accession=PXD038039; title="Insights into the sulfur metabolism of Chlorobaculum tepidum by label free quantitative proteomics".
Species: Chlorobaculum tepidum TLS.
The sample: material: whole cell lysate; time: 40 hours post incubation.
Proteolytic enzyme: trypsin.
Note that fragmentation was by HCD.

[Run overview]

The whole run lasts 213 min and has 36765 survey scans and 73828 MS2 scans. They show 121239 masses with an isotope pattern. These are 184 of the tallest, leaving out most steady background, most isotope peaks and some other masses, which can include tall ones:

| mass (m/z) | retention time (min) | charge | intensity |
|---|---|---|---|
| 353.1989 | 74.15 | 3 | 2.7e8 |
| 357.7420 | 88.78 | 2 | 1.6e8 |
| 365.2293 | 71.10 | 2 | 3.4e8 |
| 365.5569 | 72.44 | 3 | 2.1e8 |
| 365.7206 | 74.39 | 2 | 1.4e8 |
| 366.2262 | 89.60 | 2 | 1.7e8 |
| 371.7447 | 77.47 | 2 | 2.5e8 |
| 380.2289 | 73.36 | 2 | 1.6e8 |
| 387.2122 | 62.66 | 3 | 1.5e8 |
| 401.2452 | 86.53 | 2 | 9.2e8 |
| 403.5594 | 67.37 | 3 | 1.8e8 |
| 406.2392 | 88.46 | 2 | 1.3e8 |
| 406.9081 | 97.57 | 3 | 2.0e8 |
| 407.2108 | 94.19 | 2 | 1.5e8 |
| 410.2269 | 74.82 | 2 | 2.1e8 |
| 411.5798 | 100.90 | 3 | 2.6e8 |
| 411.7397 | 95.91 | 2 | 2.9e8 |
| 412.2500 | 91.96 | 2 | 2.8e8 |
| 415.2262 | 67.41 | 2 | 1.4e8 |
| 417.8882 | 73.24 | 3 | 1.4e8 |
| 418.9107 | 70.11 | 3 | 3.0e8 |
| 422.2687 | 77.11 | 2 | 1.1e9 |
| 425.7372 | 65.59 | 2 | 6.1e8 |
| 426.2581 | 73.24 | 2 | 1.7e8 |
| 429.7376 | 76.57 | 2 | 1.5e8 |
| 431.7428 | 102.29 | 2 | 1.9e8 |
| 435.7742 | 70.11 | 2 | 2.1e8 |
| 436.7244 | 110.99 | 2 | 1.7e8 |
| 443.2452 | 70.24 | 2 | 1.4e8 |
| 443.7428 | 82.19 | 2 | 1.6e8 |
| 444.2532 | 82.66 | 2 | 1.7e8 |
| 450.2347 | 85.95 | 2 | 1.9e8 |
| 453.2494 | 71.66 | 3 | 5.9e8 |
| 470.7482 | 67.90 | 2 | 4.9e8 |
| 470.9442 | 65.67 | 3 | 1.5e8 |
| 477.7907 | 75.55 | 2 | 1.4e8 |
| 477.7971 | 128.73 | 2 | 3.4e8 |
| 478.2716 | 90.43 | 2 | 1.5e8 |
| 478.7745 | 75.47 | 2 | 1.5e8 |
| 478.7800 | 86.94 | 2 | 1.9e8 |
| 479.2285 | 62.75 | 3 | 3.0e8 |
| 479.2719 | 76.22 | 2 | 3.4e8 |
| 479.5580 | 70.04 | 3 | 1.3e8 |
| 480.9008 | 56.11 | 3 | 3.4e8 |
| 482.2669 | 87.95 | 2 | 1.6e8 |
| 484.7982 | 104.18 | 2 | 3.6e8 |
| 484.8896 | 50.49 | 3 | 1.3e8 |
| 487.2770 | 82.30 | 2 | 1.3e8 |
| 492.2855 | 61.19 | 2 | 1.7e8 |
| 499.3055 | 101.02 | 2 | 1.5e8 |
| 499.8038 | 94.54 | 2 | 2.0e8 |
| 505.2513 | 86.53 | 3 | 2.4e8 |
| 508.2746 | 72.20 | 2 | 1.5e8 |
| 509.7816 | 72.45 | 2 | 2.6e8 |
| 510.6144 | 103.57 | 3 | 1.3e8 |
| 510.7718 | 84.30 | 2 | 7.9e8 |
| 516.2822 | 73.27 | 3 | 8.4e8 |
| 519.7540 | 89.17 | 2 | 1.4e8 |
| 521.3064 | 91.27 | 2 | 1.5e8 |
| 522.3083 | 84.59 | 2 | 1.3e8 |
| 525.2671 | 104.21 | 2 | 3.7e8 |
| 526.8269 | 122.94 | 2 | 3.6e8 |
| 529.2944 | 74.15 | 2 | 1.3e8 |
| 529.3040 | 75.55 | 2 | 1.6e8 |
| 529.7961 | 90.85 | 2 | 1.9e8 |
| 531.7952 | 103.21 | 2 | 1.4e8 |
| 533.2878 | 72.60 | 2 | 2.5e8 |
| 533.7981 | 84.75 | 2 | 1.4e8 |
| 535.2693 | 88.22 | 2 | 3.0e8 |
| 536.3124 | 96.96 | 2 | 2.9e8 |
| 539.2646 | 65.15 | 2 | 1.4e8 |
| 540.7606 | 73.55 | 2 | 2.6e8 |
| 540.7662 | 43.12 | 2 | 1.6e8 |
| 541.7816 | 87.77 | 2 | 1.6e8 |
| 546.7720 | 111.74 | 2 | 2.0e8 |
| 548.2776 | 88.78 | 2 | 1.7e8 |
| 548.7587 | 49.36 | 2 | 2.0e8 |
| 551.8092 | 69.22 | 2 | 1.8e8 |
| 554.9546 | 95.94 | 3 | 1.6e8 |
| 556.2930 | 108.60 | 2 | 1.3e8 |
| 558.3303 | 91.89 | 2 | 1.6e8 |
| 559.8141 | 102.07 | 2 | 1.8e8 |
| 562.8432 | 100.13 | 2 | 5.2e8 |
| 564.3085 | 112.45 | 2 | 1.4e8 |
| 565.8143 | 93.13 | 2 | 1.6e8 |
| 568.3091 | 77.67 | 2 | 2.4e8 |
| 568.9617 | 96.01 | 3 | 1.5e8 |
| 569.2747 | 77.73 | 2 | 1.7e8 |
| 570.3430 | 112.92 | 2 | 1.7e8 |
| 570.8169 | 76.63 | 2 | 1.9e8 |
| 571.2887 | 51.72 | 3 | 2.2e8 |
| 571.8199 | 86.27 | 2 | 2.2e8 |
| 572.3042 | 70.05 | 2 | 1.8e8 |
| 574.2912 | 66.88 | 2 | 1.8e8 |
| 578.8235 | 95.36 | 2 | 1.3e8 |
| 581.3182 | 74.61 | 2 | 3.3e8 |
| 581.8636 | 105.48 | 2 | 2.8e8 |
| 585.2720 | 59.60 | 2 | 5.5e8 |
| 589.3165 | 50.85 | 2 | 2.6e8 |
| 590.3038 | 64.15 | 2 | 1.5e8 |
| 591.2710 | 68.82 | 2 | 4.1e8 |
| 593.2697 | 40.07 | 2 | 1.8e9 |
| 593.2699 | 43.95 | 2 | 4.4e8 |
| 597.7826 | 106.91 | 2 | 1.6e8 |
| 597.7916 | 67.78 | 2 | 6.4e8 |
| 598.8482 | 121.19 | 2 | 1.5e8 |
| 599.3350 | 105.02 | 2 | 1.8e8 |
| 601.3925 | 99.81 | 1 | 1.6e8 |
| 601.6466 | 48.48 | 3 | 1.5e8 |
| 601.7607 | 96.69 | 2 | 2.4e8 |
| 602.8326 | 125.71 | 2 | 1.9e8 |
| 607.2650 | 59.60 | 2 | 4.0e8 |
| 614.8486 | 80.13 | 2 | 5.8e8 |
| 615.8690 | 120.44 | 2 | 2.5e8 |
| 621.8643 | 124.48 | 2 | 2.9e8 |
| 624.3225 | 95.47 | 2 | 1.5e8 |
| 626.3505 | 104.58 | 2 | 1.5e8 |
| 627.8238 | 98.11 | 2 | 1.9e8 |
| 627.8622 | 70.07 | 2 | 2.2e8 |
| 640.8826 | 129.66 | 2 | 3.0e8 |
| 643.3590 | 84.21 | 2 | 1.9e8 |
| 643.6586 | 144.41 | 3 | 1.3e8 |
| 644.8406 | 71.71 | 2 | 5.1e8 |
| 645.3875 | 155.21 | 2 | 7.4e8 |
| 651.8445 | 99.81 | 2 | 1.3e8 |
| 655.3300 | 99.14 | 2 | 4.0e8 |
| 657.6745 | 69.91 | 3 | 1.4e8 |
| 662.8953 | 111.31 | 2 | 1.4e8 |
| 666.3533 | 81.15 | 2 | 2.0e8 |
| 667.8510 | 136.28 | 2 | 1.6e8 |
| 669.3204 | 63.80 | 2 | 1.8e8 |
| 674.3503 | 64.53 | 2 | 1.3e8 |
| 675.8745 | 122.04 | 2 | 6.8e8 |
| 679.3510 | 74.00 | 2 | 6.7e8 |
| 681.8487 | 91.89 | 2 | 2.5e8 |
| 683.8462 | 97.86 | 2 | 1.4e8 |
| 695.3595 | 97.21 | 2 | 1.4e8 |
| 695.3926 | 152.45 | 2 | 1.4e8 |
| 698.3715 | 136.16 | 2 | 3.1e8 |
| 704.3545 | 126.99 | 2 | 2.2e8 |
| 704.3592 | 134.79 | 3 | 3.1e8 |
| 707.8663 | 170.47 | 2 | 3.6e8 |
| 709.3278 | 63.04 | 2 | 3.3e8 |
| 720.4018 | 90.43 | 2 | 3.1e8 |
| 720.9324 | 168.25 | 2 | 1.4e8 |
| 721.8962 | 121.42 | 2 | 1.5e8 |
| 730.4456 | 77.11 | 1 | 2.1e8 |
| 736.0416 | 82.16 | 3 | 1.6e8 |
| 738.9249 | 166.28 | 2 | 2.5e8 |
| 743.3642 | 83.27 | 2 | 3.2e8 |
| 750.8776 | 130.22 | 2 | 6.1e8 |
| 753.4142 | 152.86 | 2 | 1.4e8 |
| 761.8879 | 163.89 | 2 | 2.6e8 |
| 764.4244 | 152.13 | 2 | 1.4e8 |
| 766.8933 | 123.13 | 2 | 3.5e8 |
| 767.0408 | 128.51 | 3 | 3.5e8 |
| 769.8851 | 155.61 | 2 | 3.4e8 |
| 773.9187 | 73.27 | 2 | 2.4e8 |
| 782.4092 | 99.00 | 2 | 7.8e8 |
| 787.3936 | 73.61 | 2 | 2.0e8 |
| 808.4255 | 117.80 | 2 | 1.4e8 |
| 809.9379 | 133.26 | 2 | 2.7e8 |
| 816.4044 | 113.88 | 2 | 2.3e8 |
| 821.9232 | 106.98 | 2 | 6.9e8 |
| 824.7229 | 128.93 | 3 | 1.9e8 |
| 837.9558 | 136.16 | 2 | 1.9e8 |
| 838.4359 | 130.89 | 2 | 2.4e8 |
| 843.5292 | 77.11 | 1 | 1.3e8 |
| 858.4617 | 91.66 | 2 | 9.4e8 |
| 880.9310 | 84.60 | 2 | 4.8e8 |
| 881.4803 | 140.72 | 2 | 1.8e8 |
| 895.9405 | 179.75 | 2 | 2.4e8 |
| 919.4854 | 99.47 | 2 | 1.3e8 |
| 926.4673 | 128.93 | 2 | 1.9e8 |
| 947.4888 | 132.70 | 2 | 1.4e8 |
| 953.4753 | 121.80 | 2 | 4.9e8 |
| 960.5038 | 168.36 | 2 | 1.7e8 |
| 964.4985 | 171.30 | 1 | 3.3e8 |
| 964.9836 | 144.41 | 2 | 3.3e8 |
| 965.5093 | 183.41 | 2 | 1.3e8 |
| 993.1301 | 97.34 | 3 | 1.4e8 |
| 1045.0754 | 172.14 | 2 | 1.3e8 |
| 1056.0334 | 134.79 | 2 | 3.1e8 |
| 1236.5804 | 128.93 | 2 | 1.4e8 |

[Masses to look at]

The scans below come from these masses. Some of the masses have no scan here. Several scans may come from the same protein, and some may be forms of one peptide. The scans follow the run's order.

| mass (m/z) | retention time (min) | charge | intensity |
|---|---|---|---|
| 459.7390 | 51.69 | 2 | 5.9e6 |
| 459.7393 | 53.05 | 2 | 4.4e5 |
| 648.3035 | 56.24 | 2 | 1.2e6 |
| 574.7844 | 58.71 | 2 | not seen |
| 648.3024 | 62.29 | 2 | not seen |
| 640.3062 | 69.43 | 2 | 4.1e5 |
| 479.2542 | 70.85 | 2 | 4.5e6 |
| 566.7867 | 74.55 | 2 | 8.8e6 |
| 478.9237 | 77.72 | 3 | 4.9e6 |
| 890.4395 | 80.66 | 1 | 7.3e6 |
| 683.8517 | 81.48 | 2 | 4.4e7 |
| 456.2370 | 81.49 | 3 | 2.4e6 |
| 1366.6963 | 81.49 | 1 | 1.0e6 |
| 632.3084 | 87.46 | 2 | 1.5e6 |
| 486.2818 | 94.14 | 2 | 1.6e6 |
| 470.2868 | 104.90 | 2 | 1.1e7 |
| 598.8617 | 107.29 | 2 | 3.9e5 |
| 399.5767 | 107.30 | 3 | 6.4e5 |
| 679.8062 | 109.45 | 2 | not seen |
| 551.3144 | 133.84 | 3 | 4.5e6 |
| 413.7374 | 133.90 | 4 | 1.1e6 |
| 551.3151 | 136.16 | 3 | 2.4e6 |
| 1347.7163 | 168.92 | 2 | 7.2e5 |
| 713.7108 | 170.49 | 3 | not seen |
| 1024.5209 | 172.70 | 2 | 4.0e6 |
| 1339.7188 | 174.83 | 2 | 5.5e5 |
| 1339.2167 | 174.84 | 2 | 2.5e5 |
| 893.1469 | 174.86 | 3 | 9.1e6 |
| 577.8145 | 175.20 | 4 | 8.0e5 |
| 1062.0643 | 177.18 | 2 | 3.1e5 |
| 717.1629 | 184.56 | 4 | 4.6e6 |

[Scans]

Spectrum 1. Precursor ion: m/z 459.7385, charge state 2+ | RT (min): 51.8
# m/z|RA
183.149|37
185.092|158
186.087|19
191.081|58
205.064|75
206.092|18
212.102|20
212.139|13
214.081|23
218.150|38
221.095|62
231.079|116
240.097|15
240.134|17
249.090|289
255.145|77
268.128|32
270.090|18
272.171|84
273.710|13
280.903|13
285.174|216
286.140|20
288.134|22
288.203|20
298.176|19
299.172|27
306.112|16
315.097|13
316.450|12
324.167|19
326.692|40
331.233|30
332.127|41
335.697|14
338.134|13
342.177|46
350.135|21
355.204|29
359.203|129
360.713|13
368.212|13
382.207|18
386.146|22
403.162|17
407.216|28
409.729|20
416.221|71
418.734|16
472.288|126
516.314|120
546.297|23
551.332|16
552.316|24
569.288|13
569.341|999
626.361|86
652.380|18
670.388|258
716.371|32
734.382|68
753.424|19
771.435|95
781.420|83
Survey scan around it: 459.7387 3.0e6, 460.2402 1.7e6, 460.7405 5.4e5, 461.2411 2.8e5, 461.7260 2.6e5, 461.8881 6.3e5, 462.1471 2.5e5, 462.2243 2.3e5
Suggested sequence: M[+15.9949]TTPLSPR
Certainty: 99%
From: Probable phosphoketolase (CT1524, Q8KCA0)
Peak labels:
b2-CH4SO	185.092
a2	221.095
b2-H2O	231.079
b2	249.090
y2-NH3	255.145
y2	272.171
y5++	285.174
b3-CH4SO	286.140
int. PLS	298.176
y6-H2O++	326.692
b3-H2O	332.127
y6++	335.697
y3-NH3	342.177
b3	350.135
y3	359.203
y4	472.288
y5-H2O	551.332
y5-NH3	552.316
y5	569.341
y6-H2O	652.380
y6	670.388
y7-H2O	753.424
y7	771.435

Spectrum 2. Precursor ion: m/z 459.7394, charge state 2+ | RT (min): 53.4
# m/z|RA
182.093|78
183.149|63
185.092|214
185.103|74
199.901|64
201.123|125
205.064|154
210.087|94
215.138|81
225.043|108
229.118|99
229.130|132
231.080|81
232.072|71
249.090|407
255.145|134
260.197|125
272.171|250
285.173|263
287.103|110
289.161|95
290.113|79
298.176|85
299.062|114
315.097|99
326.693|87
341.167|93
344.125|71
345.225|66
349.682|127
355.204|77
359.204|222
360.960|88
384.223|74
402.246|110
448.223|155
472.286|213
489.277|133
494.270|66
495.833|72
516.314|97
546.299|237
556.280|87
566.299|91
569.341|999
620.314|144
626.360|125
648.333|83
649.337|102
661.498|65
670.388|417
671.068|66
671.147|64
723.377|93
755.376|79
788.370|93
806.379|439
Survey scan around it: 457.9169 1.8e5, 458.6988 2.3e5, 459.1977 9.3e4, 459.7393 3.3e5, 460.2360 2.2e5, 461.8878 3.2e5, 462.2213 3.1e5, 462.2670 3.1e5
Same precursor as scan 1, but 2 min later. The peaks in common include that scan's b2, y2, y3, y4, y5, y5++ and y6.
Suggested sequence: M[+15.9949]TTPLSPR
Certainty: 99%
From: Probable phosphoketolase (CT1524, Q8KCA0)
Peak labels:
b2-CH4SO	185.092
b2-H2O	231.080
b2	249.090
y2-NH3	255.145
y2	272.171
y5++	285.173
int. PLS	298.176
y6-H2O++	326.693
y3	359.204
y4	472.286
y5	569.341
y6	670.388

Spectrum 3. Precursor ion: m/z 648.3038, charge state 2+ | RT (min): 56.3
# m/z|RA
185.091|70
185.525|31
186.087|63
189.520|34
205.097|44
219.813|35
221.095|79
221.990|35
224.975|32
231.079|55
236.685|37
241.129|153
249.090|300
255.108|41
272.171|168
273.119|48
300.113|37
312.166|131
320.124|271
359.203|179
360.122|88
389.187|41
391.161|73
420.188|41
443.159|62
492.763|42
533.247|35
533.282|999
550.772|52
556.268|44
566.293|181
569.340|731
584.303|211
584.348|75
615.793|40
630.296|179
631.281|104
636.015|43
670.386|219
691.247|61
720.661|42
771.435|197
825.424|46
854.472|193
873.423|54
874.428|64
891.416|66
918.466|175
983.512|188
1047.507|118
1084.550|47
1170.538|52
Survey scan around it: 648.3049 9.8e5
Against scan 2, the neutral mass is about 377.13 Da heavier. The peaks in common include that scan's b2, y2, y3, y5 and y6.
Suggested sequence: M[+15.9949]TEM[+15.9949]TTPLSPR
Certainty: 99%
From: Probable phosphoketolase (CT1524, Q8KCA0)
Peak labels:
b2-CH4SO	185.091
a2	221.095
b2-H2O	231.079
b2	249.090
y2	272.171
y3	359.203
b3-H2O	360.122
y5	569.340
y6	670.386
y7	771.435
y8-CH4SO	854.472
y8	918.466
y9-CH4SO	983.512
y9	1047.507

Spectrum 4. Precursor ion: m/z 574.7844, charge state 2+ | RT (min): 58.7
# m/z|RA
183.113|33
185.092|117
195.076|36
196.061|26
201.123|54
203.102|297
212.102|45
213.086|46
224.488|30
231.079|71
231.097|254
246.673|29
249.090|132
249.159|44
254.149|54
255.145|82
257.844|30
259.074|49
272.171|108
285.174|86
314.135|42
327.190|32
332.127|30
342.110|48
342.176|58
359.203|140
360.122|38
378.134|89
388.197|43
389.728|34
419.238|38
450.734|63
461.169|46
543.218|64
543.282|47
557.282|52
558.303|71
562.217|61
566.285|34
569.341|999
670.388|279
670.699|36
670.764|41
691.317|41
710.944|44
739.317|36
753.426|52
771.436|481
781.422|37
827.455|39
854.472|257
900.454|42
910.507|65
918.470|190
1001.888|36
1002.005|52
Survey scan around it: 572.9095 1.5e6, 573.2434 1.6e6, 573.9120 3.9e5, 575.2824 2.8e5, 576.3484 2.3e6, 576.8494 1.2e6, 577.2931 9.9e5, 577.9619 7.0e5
Relative to scan 3, this peptide measures about 147.04 Da lighter. Shared peaks include scan 3's y2, y3, y5, y6, y7 and y8.
Suggested sequence: TEM[+15.9949]TTPLSPR
Certainty: 99%
From: Probable phosphoketolase (CT1524, Q8KCA0)
Peak labels:
int. LS-H2O	183.113
int. SP	185.092
int. LS	201.123
a2	203.102
b2-H2O	213.086
int. M[+15.9949]T-H2O	231.079
b2	231.097
int. M[+15.9949]T	249.090
y2-NH3	255.145
y2	272.171
y5++	285.174
b3-CH4SO	314.135
y3-NH3	342.176
y3	359.203
b3-H2O	360.122
b3	378.134
y8-H2O++	450.734
b4-H2O	461.169
b5-H2O	562.217
y5	569.341
y6	670.388
y7-H2O	753.426
y7	771.436
y8-CH4SO	854.472
y8-H2O	900.454
y8	918.470

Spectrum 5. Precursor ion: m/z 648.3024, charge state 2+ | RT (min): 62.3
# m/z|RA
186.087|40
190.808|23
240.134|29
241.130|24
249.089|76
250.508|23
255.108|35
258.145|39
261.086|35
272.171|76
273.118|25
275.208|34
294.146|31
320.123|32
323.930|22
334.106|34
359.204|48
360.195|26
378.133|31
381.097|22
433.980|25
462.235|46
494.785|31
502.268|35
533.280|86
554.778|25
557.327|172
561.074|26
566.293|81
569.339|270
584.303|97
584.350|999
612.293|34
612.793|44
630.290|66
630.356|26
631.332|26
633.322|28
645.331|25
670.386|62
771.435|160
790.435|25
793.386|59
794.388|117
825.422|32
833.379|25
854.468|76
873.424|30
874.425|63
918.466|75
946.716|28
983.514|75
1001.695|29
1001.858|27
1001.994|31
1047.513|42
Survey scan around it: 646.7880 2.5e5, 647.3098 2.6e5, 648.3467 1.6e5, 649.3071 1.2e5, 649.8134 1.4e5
Same precursor as scan 3, but 6 min later. Recurring here: that scan's b2, y2, y3, y5, y6, y7, y8 and y9.
Suggested sequence: M[+15.9949]TEM[+15.9949]TTPLSPR
Certainty: 99%
From: Probable phosphoketolase (CT1524, Q8KCA0)
Peak labels:
b2	249.089
y2	272.171
y3	359.204
b3	378.133
y5	569.339
y6	670.386
y7	771.435
y8-CH4SO	854.468
y8	918.466
y9-CH4SO	983.514
y9	1047.513

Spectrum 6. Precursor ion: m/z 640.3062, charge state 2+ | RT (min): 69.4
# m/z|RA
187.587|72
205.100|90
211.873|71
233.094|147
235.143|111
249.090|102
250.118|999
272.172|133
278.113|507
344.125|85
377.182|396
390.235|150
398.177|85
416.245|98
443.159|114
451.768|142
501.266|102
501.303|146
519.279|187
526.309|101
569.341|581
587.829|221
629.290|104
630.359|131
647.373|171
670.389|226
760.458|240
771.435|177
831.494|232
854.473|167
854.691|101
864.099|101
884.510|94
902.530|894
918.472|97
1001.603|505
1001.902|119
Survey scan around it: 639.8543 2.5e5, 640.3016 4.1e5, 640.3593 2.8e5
Against scan 5, the neutral mass is about 15.99 Da lighter. Recurring here: that scan's y2, y5, y6, y7 and y8. Shifted by that mass: that scan's b2 to 233.094.
Suggested sequence: MTEM[+15.9949]TTPLSPR
Certainty: 99%
From: Probable phosphoketolase (CT1524, Q8KCA0)
Peak labels:
a2	205.100
b2	233.094
y2	272.172
b3-H2O	344.125
y5	569.341
y6	670.389
y7	771.435
y8-CH4SO	854.473
y8	918.472
Probably co-isolated: NYVAAIKESGVK (2+, m/z 639.86): b2 278.113, b3 377.182, y4 390.235, y5 519.279, y6 647.373, y7 760.458, y8 831.494, y9 902.530, y10 1001.603

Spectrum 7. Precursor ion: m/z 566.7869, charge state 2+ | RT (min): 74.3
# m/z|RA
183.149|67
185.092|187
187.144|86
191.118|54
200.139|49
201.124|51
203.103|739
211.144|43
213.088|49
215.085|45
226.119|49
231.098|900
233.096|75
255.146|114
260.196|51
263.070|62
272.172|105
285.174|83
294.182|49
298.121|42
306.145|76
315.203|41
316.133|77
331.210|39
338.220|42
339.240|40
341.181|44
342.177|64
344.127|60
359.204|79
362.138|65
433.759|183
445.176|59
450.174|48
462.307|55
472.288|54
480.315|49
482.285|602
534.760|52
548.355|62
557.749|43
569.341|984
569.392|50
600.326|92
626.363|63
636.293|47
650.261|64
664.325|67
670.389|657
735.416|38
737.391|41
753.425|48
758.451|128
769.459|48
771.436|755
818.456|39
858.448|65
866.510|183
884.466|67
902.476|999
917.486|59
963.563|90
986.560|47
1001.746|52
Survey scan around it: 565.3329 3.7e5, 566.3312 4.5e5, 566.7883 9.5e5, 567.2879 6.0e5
Relative to scan 4, this peptide measures about 16.00 Da lighter. Shared peaks include scan 4's b2, y2, y3, y5, y5++, y6 and y7. Shifted by that mass: scan 4's b3 to 362.138, y8 to 902.476.
Suggested sequence: TEMTTPLSPR
Certainty: 99%
From: Probable phosphoketolase (CT1524, Q8KCA0)
Peak labels:
int. PL-CO	183.149
int. SP	185.092
int. LS	201.124
a2	203.103
int. PL	211.144
b2-H2O	213.088
int. MT-H2O	215.085
b2	231.098
int. MT	233.096
y2-NH3	255.146
y2	272.172
y5++	285.174
y3-NH3	342.177
b3-H2O	344.127
y3	359.204
b3	362.138
b4-H2O	445.176
y4	472.288
y5	569.341
y6	670.389
y7-H2O	753.425
y7	771.436
y8-H2O	884.466
y8	902.476

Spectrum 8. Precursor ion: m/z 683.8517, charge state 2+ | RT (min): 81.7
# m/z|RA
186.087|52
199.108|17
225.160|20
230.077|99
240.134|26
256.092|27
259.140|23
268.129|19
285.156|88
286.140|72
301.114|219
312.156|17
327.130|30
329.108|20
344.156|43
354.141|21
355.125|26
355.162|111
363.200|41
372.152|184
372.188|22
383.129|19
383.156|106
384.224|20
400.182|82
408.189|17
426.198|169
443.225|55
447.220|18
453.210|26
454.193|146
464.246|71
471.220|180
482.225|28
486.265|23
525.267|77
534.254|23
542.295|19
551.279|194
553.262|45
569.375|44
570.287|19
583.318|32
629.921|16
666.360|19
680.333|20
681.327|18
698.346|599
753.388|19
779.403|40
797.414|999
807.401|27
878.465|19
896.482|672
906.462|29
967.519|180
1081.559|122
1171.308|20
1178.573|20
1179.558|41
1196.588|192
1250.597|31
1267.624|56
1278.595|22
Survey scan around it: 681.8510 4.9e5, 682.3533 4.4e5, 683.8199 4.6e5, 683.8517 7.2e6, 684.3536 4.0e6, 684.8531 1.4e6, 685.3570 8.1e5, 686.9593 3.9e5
Suggested sequence: VADNAVVFSTSTR
Certainty: 99%
From: Aconitate hydratase B (acn, Q8KEY9)
Peak labels:
int. NA	186.087
int. DN	230.077
y2-NH3	259.140
b3-H2O	268.129
int. NAV	285.156
b3	286.140
int. ADN	301.114
y3	363.200
int. ADNA	372.152
a4	372.188
b4-NH3	383.156
int. NAVV	384.224
b4	400.182
a5	443.225
y4-NH3	447.220
b5-H2O	453.210
b5-NH3	454.193
y4	464.246
b5	471.220
y5-NH3	534.254
a6	542.295
y5	551.279
b6-NH3	553.262
b6	570.287
y6-H2O	680.333
y6	698.346
y7-H2O	779.403
y7	797.414
y8-H2O	878.465
y8	896.482
y9	967.519
y10	1081.559
y11-H2O	1178.573
y11-NH3	1179.558
y11	1196.588
y12-NH3	1250.597
y12	1267.624

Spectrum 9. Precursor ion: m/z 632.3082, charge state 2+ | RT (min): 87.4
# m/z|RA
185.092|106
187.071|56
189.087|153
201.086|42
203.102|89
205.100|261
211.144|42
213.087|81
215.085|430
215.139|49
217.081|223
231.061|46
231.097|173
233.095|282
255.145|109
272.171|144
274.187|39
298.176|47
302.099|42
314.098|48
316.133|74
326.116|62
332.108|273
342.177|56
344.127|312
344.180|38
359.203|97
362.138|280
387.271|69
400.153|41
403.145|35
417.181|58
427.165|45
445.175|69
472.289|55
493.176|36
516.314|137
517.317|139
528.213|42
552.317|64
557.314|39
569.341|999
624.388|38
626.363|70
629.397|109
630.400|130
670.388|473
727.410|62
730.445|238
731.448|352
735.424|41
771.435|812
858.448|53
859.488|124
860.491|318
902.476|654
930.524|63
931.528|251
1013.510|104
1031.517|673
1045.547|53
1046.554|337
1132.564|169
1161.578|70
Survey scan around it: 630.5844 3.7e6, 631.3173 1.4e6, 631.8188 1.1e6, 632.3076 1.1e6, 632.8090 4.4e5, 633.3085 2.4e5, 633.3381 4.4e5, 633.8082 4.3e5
Against scan 6, this peptide measures about 16.00 Da lighter. The peaks in common include scan 6's b2, y2, y5, y6 and y7. Moved by the same mass: that scan's y8 to 902.476.
Suggested sequence: MTEMTTPLSPR
Certainty: 99%
From: Probable phosphoketolase (CT1524, Q8KCA0)
Peak labels:
int. SP	185.092
int. TT	203.102
a2	205.100
int. PL	211.144
int. TE-H2O	213.087
b2-H2O	215.085
int. TE	231.097
b2	233.095
y2-NH3	255.145
y2	272.171
int. PLS	298.176
y3-NH3	342.177
b3-H2O	344.127
y3	359.203
b3	362.138
y4	472.289
b4	493.176
y5-NH3	552.317
y5	569.341
y6	670.388
y7	771.435
y8	902.476
y9-H2O	1013.510
y9	1031.517
y10	1132.564
Probably co-isolated: TDDAETIEIVR (2+, m/z 631.32): b2 217.081, y2 274.187, b3 332.108, y3 387.271, b4 403.145, y4 516.314, y5 629.397, y6 730.445, y7 859.488, y8 930.524, y9 1045.547

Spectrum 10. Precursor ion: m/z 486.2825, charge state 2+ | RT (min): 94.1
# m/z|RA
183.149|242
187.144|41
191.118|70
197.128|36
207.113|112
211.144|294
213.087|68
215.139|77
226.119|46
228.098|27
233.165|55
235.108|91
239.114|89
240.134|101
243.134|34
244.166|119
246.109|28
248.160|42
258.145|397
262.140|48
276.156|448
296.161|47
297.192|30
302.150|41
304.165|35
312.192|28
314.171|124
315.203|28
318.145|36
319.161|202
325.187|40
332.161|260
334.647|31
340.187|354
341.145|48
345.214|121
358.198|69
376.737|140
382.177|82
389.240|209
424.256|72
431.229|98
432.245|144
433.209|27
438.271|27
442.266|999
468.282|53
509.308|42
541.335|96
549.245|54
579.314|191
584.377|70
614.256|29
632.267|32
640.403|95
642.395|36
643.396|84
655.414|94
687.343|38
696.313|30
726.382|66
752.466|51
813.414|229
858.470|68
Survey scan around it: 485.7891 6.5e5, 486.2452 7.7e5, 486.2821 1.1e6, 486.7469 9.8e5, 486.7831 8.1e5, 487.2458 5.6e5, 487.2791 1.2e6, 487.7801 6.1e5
Suggested sequence: LW[+31.9898]VVPPTK
Certainty: 90%
From: Aconitate hydratase B (acn, Q8KEY9)
Peak labels:
y2	248.160
int. PPT	296.161
a2	304.165
y6-NH3++	312.192
b2	332.161
y3	345.214
y4-H2O	424.256
b3	431.229
y4	442.266
y5	541.335
y6	640.403
y7	858.470

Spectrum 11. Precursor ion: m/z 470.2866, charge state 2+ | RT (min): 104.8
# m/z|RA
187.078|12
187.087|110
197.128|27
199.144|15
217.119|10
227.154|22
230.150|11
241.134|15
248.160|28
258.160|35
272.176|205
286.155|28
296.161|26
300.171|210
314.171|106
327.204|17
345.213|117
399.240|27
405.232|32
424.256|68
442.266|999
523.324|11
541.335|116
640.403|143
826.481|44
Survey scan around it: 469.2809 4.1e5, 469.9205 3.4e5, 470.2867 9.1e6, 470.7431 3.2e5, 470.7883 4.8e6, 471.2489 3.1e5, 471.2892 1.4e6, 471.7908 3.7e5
Against scan 10, the neutral mass is about 31.99 Da lighter. Shared peaks include scan 10's y2, y3, y4, y5 and y6. Shifted by that mass: scan 10's b2 to 300.171, b3 to 399.240, y7 to 826.481.
Suggested sequence: LWVVPPTK
Certainty: 99%
From: Aconitate hydratase B (acn, Q8KEY9)
Peak labels:
int. VP	197.128
int. VV	199.144
y2-H2O	230.150
y2	248.160
int. WV-CO	258.160
a2	272.176
int. WV	286.155
int. PPT	296.161
b2	300.171
y3-H2O	327.204
y3	345.213
b3	399.240
y7-NH3++	405.232
y4-H2O	424.256
y4	442.266
y5-H2O	523.324
y5	541.335
y6	640.403
y7	826.481

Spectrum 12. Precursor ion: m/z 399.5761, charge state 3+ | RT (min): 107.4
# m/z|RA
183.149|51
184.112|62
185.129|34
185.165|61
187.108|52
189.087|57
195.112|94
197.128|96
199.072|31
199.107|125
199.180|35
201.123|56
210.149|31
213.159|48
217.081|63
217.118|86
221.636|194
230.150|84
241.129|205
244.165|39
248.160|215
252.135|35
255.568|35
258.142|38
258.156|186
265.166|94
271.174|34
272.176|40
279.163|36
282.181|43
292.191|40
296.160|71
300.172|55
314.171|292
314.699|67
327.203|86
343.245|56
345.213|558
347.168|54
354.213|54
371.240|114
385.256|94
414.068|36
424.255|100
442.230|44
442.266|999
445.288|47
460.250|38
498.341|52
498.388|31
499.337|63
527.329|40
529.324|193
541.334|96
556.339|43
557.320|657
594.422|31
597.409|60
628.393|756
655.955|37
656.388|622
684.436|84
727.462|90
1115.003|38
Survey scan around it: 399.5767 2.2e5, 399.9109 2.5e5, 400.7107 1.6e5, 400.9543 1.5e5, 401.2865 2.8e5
Compared with scan 11, the neutral mass is about 257.15 Da heavier. The peaks in common include that scan's y2, y3, y4 and y5. Shifted by that mass: that scan's b2 to 557.320 (b4 here), b3 to 656.388 (b5 here).
Suggested sequence: TRLWVVPPTK
Certainty: 99%
From: Aconitate hydratase B (acn, Q8KEY9)
Peak labels:
int. PP	195.112
int. VP	197.128
int. PT	199.107
y4++	221.636
y2-H2O	230.150
b2-NH3	241.129
y2	248.160
b2	258.156
int. LW-CO	272.176
b4++	279.163
int. PPT	296.160
int. LW	300.172
y3-H2O	327.203
a3	343.245
y3	345.213
b3-NH3	354.213
b3	371.240
y4-H2O	424.255
y4	442.266
a4	529.324
y5	541.334
b4	557.320
a5	628.393
b5	656.388

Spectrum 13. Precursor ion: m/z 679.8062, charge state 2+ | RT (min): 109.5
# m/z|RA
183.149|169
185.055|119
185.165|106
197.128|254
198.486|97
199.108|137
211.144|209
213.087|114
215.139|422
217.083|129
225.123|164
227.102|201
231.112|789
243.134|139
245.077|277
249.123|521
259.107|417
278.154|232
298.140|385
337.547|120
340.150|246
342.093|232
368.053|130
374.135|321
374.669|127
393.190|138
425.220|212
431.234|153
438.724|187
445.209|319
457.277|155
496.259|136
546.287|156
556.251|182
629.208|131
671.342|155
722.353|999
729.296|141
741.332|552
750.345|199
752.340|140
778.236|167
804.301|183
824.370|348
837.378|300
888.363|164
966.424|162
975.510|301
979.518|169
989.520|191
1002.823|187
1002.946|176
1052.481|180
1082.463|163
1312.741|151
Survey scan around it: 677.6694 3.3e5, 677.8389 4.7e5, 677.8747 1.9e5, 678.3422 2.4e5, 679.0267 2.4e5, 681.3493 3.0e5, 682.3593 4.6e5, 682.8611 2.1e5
Suggested sequence: ELDLM[+15.9949]NAYW[+31.9898]R
Certainty: 90%
From: Probable phosphoketolase (CT1524, Q8KCA0)
Peak labels:
a2	215.139
b2-H2O	225.123
b2	243.134
b3-H2O	340.150
y2	393.190
y3	556.251
y5	741.332
y6-CH4SO	824.370
y6	888.363
b8	966.424
y8-CH4SO	1052.481

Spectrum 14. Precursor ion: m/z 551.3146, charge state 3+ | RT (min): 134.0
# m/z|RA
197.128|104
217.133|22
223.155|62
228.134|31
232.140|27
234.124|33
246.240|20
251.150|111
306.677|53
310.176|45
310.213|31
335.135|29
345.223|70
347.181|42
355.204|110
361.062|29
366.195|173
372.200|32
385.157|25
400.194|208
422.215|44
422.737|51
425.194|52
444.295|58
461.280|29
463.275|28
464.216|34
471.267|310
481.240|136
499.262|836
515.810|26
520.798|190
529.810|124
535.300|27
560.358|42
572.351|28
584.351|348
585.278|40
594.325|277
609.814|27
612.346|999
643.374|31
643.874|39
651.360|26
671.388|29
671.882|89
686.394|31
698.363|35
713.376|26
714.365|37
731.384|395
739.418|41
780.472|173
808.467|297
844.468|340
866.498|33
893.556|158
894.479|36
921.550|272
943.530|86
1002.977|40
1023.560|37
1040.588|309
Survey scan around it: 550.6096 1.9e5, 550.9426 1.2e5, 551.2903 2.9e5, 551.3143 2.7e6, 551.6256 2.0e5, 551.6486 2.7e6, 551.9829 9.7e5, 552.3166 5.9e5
Suggested sequence: RDGAVLPVLHLNGYK
Certainty: 99%
From: Probable phosphoketolase (CT1524, Q8KCA0)
Peak labels:
int. PV	197.128
int. LH-CO	223.155
int. LN	228.134
int. LH	251.150
b6++	306.677
y2	310.176
int. VLP	310.213
int. NGY	335.135
b7++	355.204
y6++	366.195
a4	372.200
b4	400.194
int. HLNG	422.215
y7++	422.737
b9++	461.280
y4-NH3	464.216
a5	471.267
y4	481.240
b5	499.262
y9++	520.798
b10++	529.810
int. PVLHL	560.358
a6	584.351
y5	594.325
b6	612.346
b12++	643.374
b12++ M+1	643.874
b13++	671.882
y6	731.384
y14-H2O++	739.418
a8	780.472
b8	808.467
y7	844.468
a9	893.556
b9	921.550
y8	943.530
y9-NH3	1023.560
y9	1040.588
Probably co-isolated: TWHIIDAENQVLGR (3+, m/z 551.29): y2 232.140, y3 345.223, b3 425.194, y4 444.295, y5 572.351, b5 651.360, y6 686.394

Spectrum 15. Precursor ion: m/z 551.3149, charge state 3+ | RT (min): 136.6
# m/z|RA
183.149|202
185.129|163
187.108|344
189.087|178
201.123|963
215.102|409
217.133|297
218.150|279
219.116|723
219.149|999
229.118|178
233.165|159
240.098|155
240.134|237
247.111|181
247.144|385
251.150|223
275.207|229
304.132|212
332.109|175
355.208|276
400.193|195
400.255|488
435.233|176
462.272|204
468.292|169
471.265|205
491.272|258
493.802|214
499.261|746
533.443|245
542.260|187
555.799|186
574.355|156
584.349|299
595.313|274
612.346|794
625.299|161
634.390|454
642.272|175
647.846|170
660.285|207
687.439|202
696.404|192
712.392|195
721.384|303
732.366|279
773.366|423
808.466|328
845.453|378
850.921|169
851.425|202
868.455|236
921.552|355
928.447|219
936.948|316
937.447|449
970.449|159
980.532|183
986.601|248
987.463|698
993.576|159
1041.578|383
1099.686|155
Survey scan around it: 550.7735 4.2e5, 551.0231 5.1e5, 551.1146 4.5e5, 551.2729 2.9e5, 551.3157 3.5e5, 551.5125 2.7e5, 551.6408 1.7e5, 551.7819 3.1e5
The same precursor as scan 14, but 3 min later. The peaks in common include that scan's b4, b5, b6, b8 and b9.
Suggested sequence: RDGAVLPVLHLNGYK
Certainty: 90%
From: Probable phosphoketolase (CT1524, Q8KCA0)
Peak labels:
b4	400.193
a5	471.265
b5	499.261
a6	584.349
b6	612.346
b8	808.466
b9	921.552
b10-NH3	1041.578
Probably co-isolated: M[+15.9949]VGVVGSDFGKEHFDLLHAK (4+, m/z 551.28): y2 218.150, b2 247.111, b3 304.132, y3 355.208, y4 468.292, y6 696.404, y8 980.532

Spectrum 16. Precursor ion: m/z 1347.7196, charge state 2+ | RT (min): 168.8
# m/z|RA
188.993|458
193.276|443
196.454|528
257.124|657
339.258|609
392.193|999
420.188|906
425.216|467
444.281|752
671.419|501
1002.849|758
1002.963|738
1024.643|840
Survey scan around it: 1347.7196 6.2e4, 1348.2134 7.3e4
Suggested sequence: AANYLSVGQIYLM[+15.9949]DNPLLKEPLSK as its M+1 isotope
Certainty: 60%
From: Probable phosphoketolase (CT1524, Q8KCA0), if the peptide is right
Peak labels:
b3	257.124
a4	392.193
b4	420.188
y4	444.281
y9	1024.643

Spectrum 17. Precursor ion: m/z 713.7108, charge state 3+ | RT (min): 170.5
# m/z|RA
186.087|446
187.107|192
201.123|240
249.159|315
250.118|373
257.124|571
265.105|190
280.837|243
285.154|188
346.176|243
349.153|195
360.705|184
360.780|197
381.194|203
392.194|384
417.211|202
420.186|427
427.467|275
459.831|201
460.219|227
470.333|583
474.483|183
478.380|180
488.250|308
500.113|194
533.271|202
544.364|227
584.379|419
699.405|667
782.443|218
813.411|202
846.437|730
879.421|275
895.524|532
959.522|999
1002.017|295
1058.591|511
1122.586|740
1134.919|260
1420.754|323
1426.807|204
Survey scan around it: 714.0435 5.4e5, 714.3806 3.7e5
Suggested sequence: AANYLSVGQIYLM[+15.9949]DNPLLK
Certainty: 99%
From: Probable phosphoketolase (CT1524, Q8KCA0)
Peak labels:
int. AN	186.087
int. SV	187.107
int. LS	201.123
b3	257.124
int. VGQ	285.154
int. ANY	349.153
a4	392.194
b4	420.186
y4	470.333
b5	533.271
y5	584.379
y6	699.405
y7-CH4SO	782.443
y7	846.437
y8-CH4SO	895.524
y8	959.522
y9-CH4SO	1058.591
y9	1122.586
y12	1420.754

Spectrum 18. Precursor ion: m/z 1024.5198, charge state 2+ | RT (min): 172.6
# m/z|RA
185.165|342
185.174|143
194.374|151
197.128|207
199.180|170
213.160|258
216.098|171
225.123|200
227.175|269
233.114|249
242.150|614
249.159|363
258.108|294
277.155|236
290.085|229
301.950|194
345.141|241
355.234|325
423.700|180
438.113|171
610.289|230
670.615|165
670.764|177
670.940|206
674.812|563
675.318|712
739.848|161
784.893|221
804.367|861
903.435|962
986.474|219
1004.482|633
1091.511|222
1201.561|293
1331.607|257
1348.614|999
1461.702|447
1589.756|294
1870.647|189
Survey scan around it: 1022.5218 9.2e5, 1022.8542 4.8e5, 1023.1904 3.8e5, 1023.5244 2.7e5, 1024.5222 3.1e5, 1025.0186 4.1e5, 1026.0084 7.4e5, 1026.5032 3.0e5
Suggested sequence: YLNFHEVTSQELQLLVD
Certainty: 99%
From: Aconitate hydratase B (acn, Q8KEY9)
Peak labels:
int. LV-CO	185.165
int. LL-CO	199.180
int. LV	213.160
int. SQ	216.098
int. LL	227.175
y2	233.114
int. LQ	242.150
a2	249.159
int. QE	258.108
b2	277.155
int. SQE	345.141
int. LQL	355.234
b10++	610.289
b11++	674.812
b5	675.318
b6	804.367
b7	903.435
b8-H2O	986.474
b8	1004.482
b9	1091.511
b10-H2O	1201.561
b11	1348.614
b12	1461.702
b13	1589.756

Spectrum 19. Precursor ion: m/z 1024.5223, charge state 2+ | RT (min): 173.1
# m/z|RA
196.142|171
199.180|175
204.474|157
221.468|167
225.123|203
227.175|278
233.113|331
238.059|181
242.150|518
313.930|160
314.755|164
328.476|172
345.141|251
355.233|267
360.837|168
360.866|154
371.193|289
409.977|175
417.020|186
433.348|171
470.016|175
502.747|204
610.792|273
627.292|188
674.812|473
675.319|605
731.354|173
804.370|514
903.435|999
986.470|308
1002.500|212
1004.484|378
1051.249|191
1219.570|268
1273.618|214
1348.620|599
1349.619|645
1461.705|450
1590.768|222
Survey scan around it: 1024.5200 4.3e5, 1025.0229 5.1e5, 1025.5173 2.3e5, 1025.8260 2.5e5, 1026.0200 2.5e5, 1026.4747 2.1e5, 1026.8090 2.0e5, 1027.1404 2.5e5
Same precursor as scan 18. The peaks in common include that scan's b5, b6, b7, b8, b11, b11++, b12 and y2.
Suggested sequence: YLNFHEVTSQELQLLVD
Certainty: 99%
From: Aconitate hydratase B (acn, Q8KEY9)
Peak labels:
int. LL-CO	199.180
int. LL	227.175
y2	233.113
int. LQ	242.150
int. SQE	345.141
int. LQL	355.233
int. QEL	371.193
b8++	502.747
b11++	674.812
b5	675.319
b12++	731.354
b6	804.370
b7	903.435
b8-H2O	986.470
b8	1004.484
b10	1219.570
b11	1348.620
b11 M+1	1349.619
b12	1461.705

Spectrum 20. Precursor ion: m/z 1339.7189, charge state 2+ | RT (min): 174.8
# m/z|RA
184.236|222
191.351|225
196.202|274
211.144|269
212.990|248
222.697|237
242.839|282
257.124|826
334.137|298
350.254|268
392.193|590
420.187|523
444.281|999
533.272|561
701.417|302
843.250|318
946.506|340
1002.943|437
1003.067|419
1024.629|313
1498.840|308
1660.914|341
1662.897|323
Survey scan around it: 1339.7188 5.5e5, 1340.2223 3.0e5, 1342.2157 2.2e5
Suggested sequence: AANYLSVGQIYLMDNPLLKEPLSK as its M+1 isotope
Certainty: 90%
From: Probable phosphoketolase (CT1524, Q8KCA0)
Peak labels:
int. PL	211.144
b3	257.124
a4	392.193
b4	420.187
y4	444.281
b5	533.272
y6	701.417

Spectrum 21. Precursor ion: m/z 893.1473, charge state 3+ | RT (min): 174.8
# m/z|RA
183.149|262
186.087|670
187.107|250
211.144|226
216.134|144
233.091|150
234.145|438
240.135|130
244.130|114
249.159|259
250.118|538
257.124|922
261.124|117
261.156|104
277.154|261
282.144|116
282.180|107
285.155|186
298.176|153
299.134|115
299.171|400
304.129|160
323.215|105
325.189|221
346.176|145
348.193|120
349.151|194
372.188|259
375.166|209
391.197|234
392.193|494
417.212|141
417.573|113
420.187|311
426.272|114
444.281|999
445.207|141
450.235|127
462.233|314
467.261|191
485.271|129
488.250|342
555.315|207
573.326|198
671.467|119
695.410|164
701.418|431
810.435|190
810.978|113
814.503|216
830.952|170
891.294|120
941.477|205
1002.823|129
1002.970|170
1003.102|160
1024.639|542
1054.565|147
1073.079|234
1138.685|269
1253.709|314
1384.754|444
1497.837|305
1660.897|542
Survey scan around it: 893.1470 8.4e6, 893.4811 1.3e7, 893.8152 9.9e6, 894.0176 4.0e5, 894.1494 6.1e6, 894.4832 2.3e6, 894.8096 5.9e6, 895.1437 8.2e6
Relative to scan 17, this peptide measures about 538.31 Da heavier. The peaks in common include that scan's b3 and b4. Shifted by that mass: scan 17's y7 to 1384.754 (y12 here), y8 to 1497.837 (y13 here), y9 to 1660.897 (y14 here).
Suggested sequence: AANYLSVGQIYLMDNPLLKEPLSK
Certainty: 98%
From: Probable phosphoketolase (CT1524, Q8KCA0)
Peak labels:
int. PL-CO	183.149
int. AN	186.087
int. SV	187.107
int. PL	211.144
y2-H2O	216.134
y2	234.145
int. SVG	244.130
int. YL-CO	249.159
b3	257.124
int. YL	277.154
int. VGQ	285.155
int. PLS	298.176
int. GQI	299.171
int. NPL	325.189
int. ANY	349.151
int. SVGQ	372.188
int. NYL	391.197
a4	392.193
b4	420.187
y4-H2O	426.272
y4	444.281
int. ANYL	462.233
y5-H2O	555.315
y5	573.326
y6	701.418
y7	814.503
y14++	830.952
y9	1024.639
y19++	1073.079
y10	1138.685
y11	1253.709
y12	1384.754
y13	1497.837
y14	1660.897

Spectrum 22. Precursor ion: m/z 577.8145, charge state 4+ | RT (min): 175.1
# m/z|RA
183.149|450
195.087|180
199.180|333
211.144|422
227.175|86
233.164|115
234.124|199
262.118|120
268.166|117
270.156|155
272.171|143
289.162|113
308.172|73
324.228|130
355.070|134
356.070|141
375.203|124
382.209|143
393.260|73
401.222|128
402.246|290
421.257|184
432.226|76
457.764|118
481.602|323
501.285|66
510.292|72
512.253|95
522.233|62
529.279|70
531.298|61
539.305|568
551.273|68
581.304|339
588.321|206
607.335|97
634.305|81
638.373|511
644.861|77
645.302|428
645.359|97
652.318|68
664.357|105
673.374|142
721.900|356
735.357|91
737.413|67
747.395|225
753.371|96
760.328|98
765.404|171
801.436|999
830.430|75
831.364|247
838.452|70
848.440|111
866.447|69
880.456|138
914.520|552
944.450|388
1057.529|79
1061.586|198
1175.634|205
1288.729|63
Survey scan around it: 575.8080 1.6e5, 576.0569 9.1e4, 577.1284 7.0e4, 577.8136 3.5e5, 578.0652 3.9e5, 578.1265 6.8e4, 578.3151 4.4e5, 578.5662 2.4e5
Suggested sequence: LLGHWGTTPGLNFLYVHLNR
Certainty: 99%
From: Probable phosphoketolase (CT1524, Q8KCA0)
Peak labels:
int. GH	195.087
a2	199.180
b2	227.175
int. NF-CO	234.124
int. NF	262.118
int. PGL	268.166
y4++	270.156
y2	289.162
int. LGH	308.172
int. LNF	375.203
int. PGLN	382.209
a4	393.260
y6++	401.222
y3	402.246
b4	421.257
int. GLNF	432.226
y7++	457.764
y12+++	481.602
int. PGLNF	529.279
y8++	531.298
y4	539.305
y9++	588.321
b5	607.335
y5	638.373
y10++	644.861
y10++ M+1	645.359
b6	664.357
y11++	673.374
y12++	721.900
a7	737.413
b7-H2O	747.395
b7	765.404
y6	801.436
a8	838.452
b8-H2O	848.440
b8	866.447
y7	914.520
y8	1061.586
y9	1175.634

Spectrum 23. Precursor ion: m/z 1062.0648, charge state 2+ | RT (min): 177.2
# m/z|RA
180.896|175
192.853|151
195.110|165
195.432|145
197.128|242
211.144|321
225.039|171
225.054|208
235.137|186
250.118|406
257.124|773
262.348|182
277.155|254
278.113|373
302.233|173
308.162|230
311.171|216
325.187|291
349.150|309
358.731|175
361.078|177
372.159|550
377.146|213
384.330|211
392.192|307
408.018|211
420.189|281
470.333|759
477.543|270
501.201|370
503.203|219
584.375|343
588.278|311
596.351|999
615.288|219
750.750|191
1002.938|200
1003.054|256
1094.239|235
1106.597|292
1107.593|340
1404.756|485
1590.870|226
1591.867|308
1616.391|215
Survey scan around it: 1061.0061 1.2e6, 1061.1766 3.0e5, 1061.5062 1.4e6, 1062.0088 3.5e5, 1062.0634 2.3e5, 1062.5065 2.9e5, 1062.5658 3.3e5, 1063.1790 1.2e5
Relative to scan 17, the neutral mass is about 16.00 Da lighter. The peaks in common include scan 17's b3, b4, y4 and y5. Moved by the same mass: that scan's y9 to 1106.597, y12 to 1404.756.
Suggested sequence: AANYLSVGQIYLMDNPLLK
Certainty: 90%
From: Probable phosphoketolase (CT1524, Q8KCA0)
Peak labels:
b3	257.124
int. NPL	325.187
int. ANY	349.150
a4	392.192
b4	420.189
y4	470.333
y5	584.375
y9	1106.597
y9 M+1	1107.593
y12	1404.756
y14	1590.870
y14 M+1	1591.867

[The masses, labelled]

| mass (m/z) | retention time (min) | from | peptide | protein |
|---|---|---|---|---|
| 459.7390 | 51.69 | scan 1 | M[+15.9949]TTPLSPR | CT1524 |
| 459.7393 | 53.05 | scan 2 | M[+15.9949]TTPLSPR | CT1524 |
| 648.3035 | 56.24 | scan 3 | M[+15.9949]TEM[+15.9949]TTPLSPR | CT1524 |
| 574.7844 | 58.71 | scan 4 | TEM[+15.9949]TTPLSPR | CT1524 |
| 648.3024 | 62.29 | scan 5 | M[+15.9949]TEM[+15.9949]TTPLSPR | CT1524 |
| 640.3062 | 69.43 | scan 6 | MTEM[+15.9949]TTPLSPR | CT1524 |
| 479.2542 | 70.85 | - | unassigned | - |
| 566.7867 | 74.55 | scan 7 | TEMTTPLSPR | CT1524 |
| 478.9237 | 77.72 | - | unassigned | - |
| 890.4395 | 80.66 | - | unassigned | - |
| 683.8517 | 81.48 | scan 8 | VADNAVVFSTSTR | acn |
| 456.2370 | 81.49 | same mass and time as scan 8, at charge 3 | VADNAVVFSTSTR | acn |
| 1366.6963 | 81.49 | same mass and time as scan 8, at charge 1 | VADNAVVFSTSTR | acn |
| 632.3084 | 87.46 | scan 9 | MTEMTTPLSPR | CT1524 |
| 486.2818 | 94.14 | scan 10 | LW[+31.9898]VVPPTK | acn |
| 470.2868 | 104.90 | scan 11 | LWVVPPTK | acn |
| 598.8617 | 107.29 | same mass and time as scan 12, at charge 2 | TRLWVVPPTK | acn |
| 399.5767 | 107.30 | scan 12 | TRLWVVPPTK | acn |
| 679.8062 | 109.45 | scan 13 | ELDLM[+15.9949]NAYW[+31.9898]R | CT1524 |
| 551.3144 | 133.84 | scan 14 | RDGAVLPVLHLNGYK | CT1524 |
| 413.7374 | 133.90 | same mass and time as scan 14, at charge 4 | RDGAVLPVLHLNGYK | CT1524 |
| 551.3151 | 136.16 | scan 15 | RDGAVLPVLHLNGYK | CT1524 |
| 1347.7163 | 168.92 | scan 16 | AANYLSVGQIYLM[+15.9949]DNPLLKEPLSK as its M+1 isotope (uncertain) | CT1524, if the peptide is right |
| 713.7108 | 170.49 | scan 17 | AANYLSVGQIYLM[+15.9949]DNPLLK | CT1524 |
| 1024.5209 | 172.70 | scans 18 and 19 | YLNFHEVTSQELQLLVD | acn |
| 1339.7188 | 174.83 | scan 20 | AANYLSVGQIYLMDNPLLKEPLSK as its M+1 isotope | CT1524 |
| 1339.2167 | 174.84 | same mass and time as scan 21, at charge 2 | AANYLSVGQIYLMDNPLLKEPLSK | CT1524 |
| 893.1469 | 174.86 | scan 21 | AANYLSVGQIYLMDNPLLKEPLSK | CT1524 |
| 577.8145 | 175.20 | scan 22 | LLGHWGTTPGLNFLYVHLNR | CT1524 |
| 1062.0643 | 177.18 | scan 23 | AANYLSVGQIYLMDNPLLK | CT1524 |
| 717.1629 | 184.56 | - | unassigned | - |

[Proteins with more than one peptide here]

- Scans 1, 2, 3, 4, 5, 6, 7, 9, 13, 14, 15, 17, 20, 21, 22 and 23: 8 peptides of Probable phosphoketolase (CT1524, Q8KCA0). These scans cover residues 1-45, 52-71 and 195-209 of its 791 residues. Scan 16 may belong here too.
- Scans 8, 10, 11, 12, 18 and 19: 4 peptides of Aconitate hydratase B (acn, Q8KEY9). These scans cover residues 728-737, 774-786 and 838-854 of its 854 residues.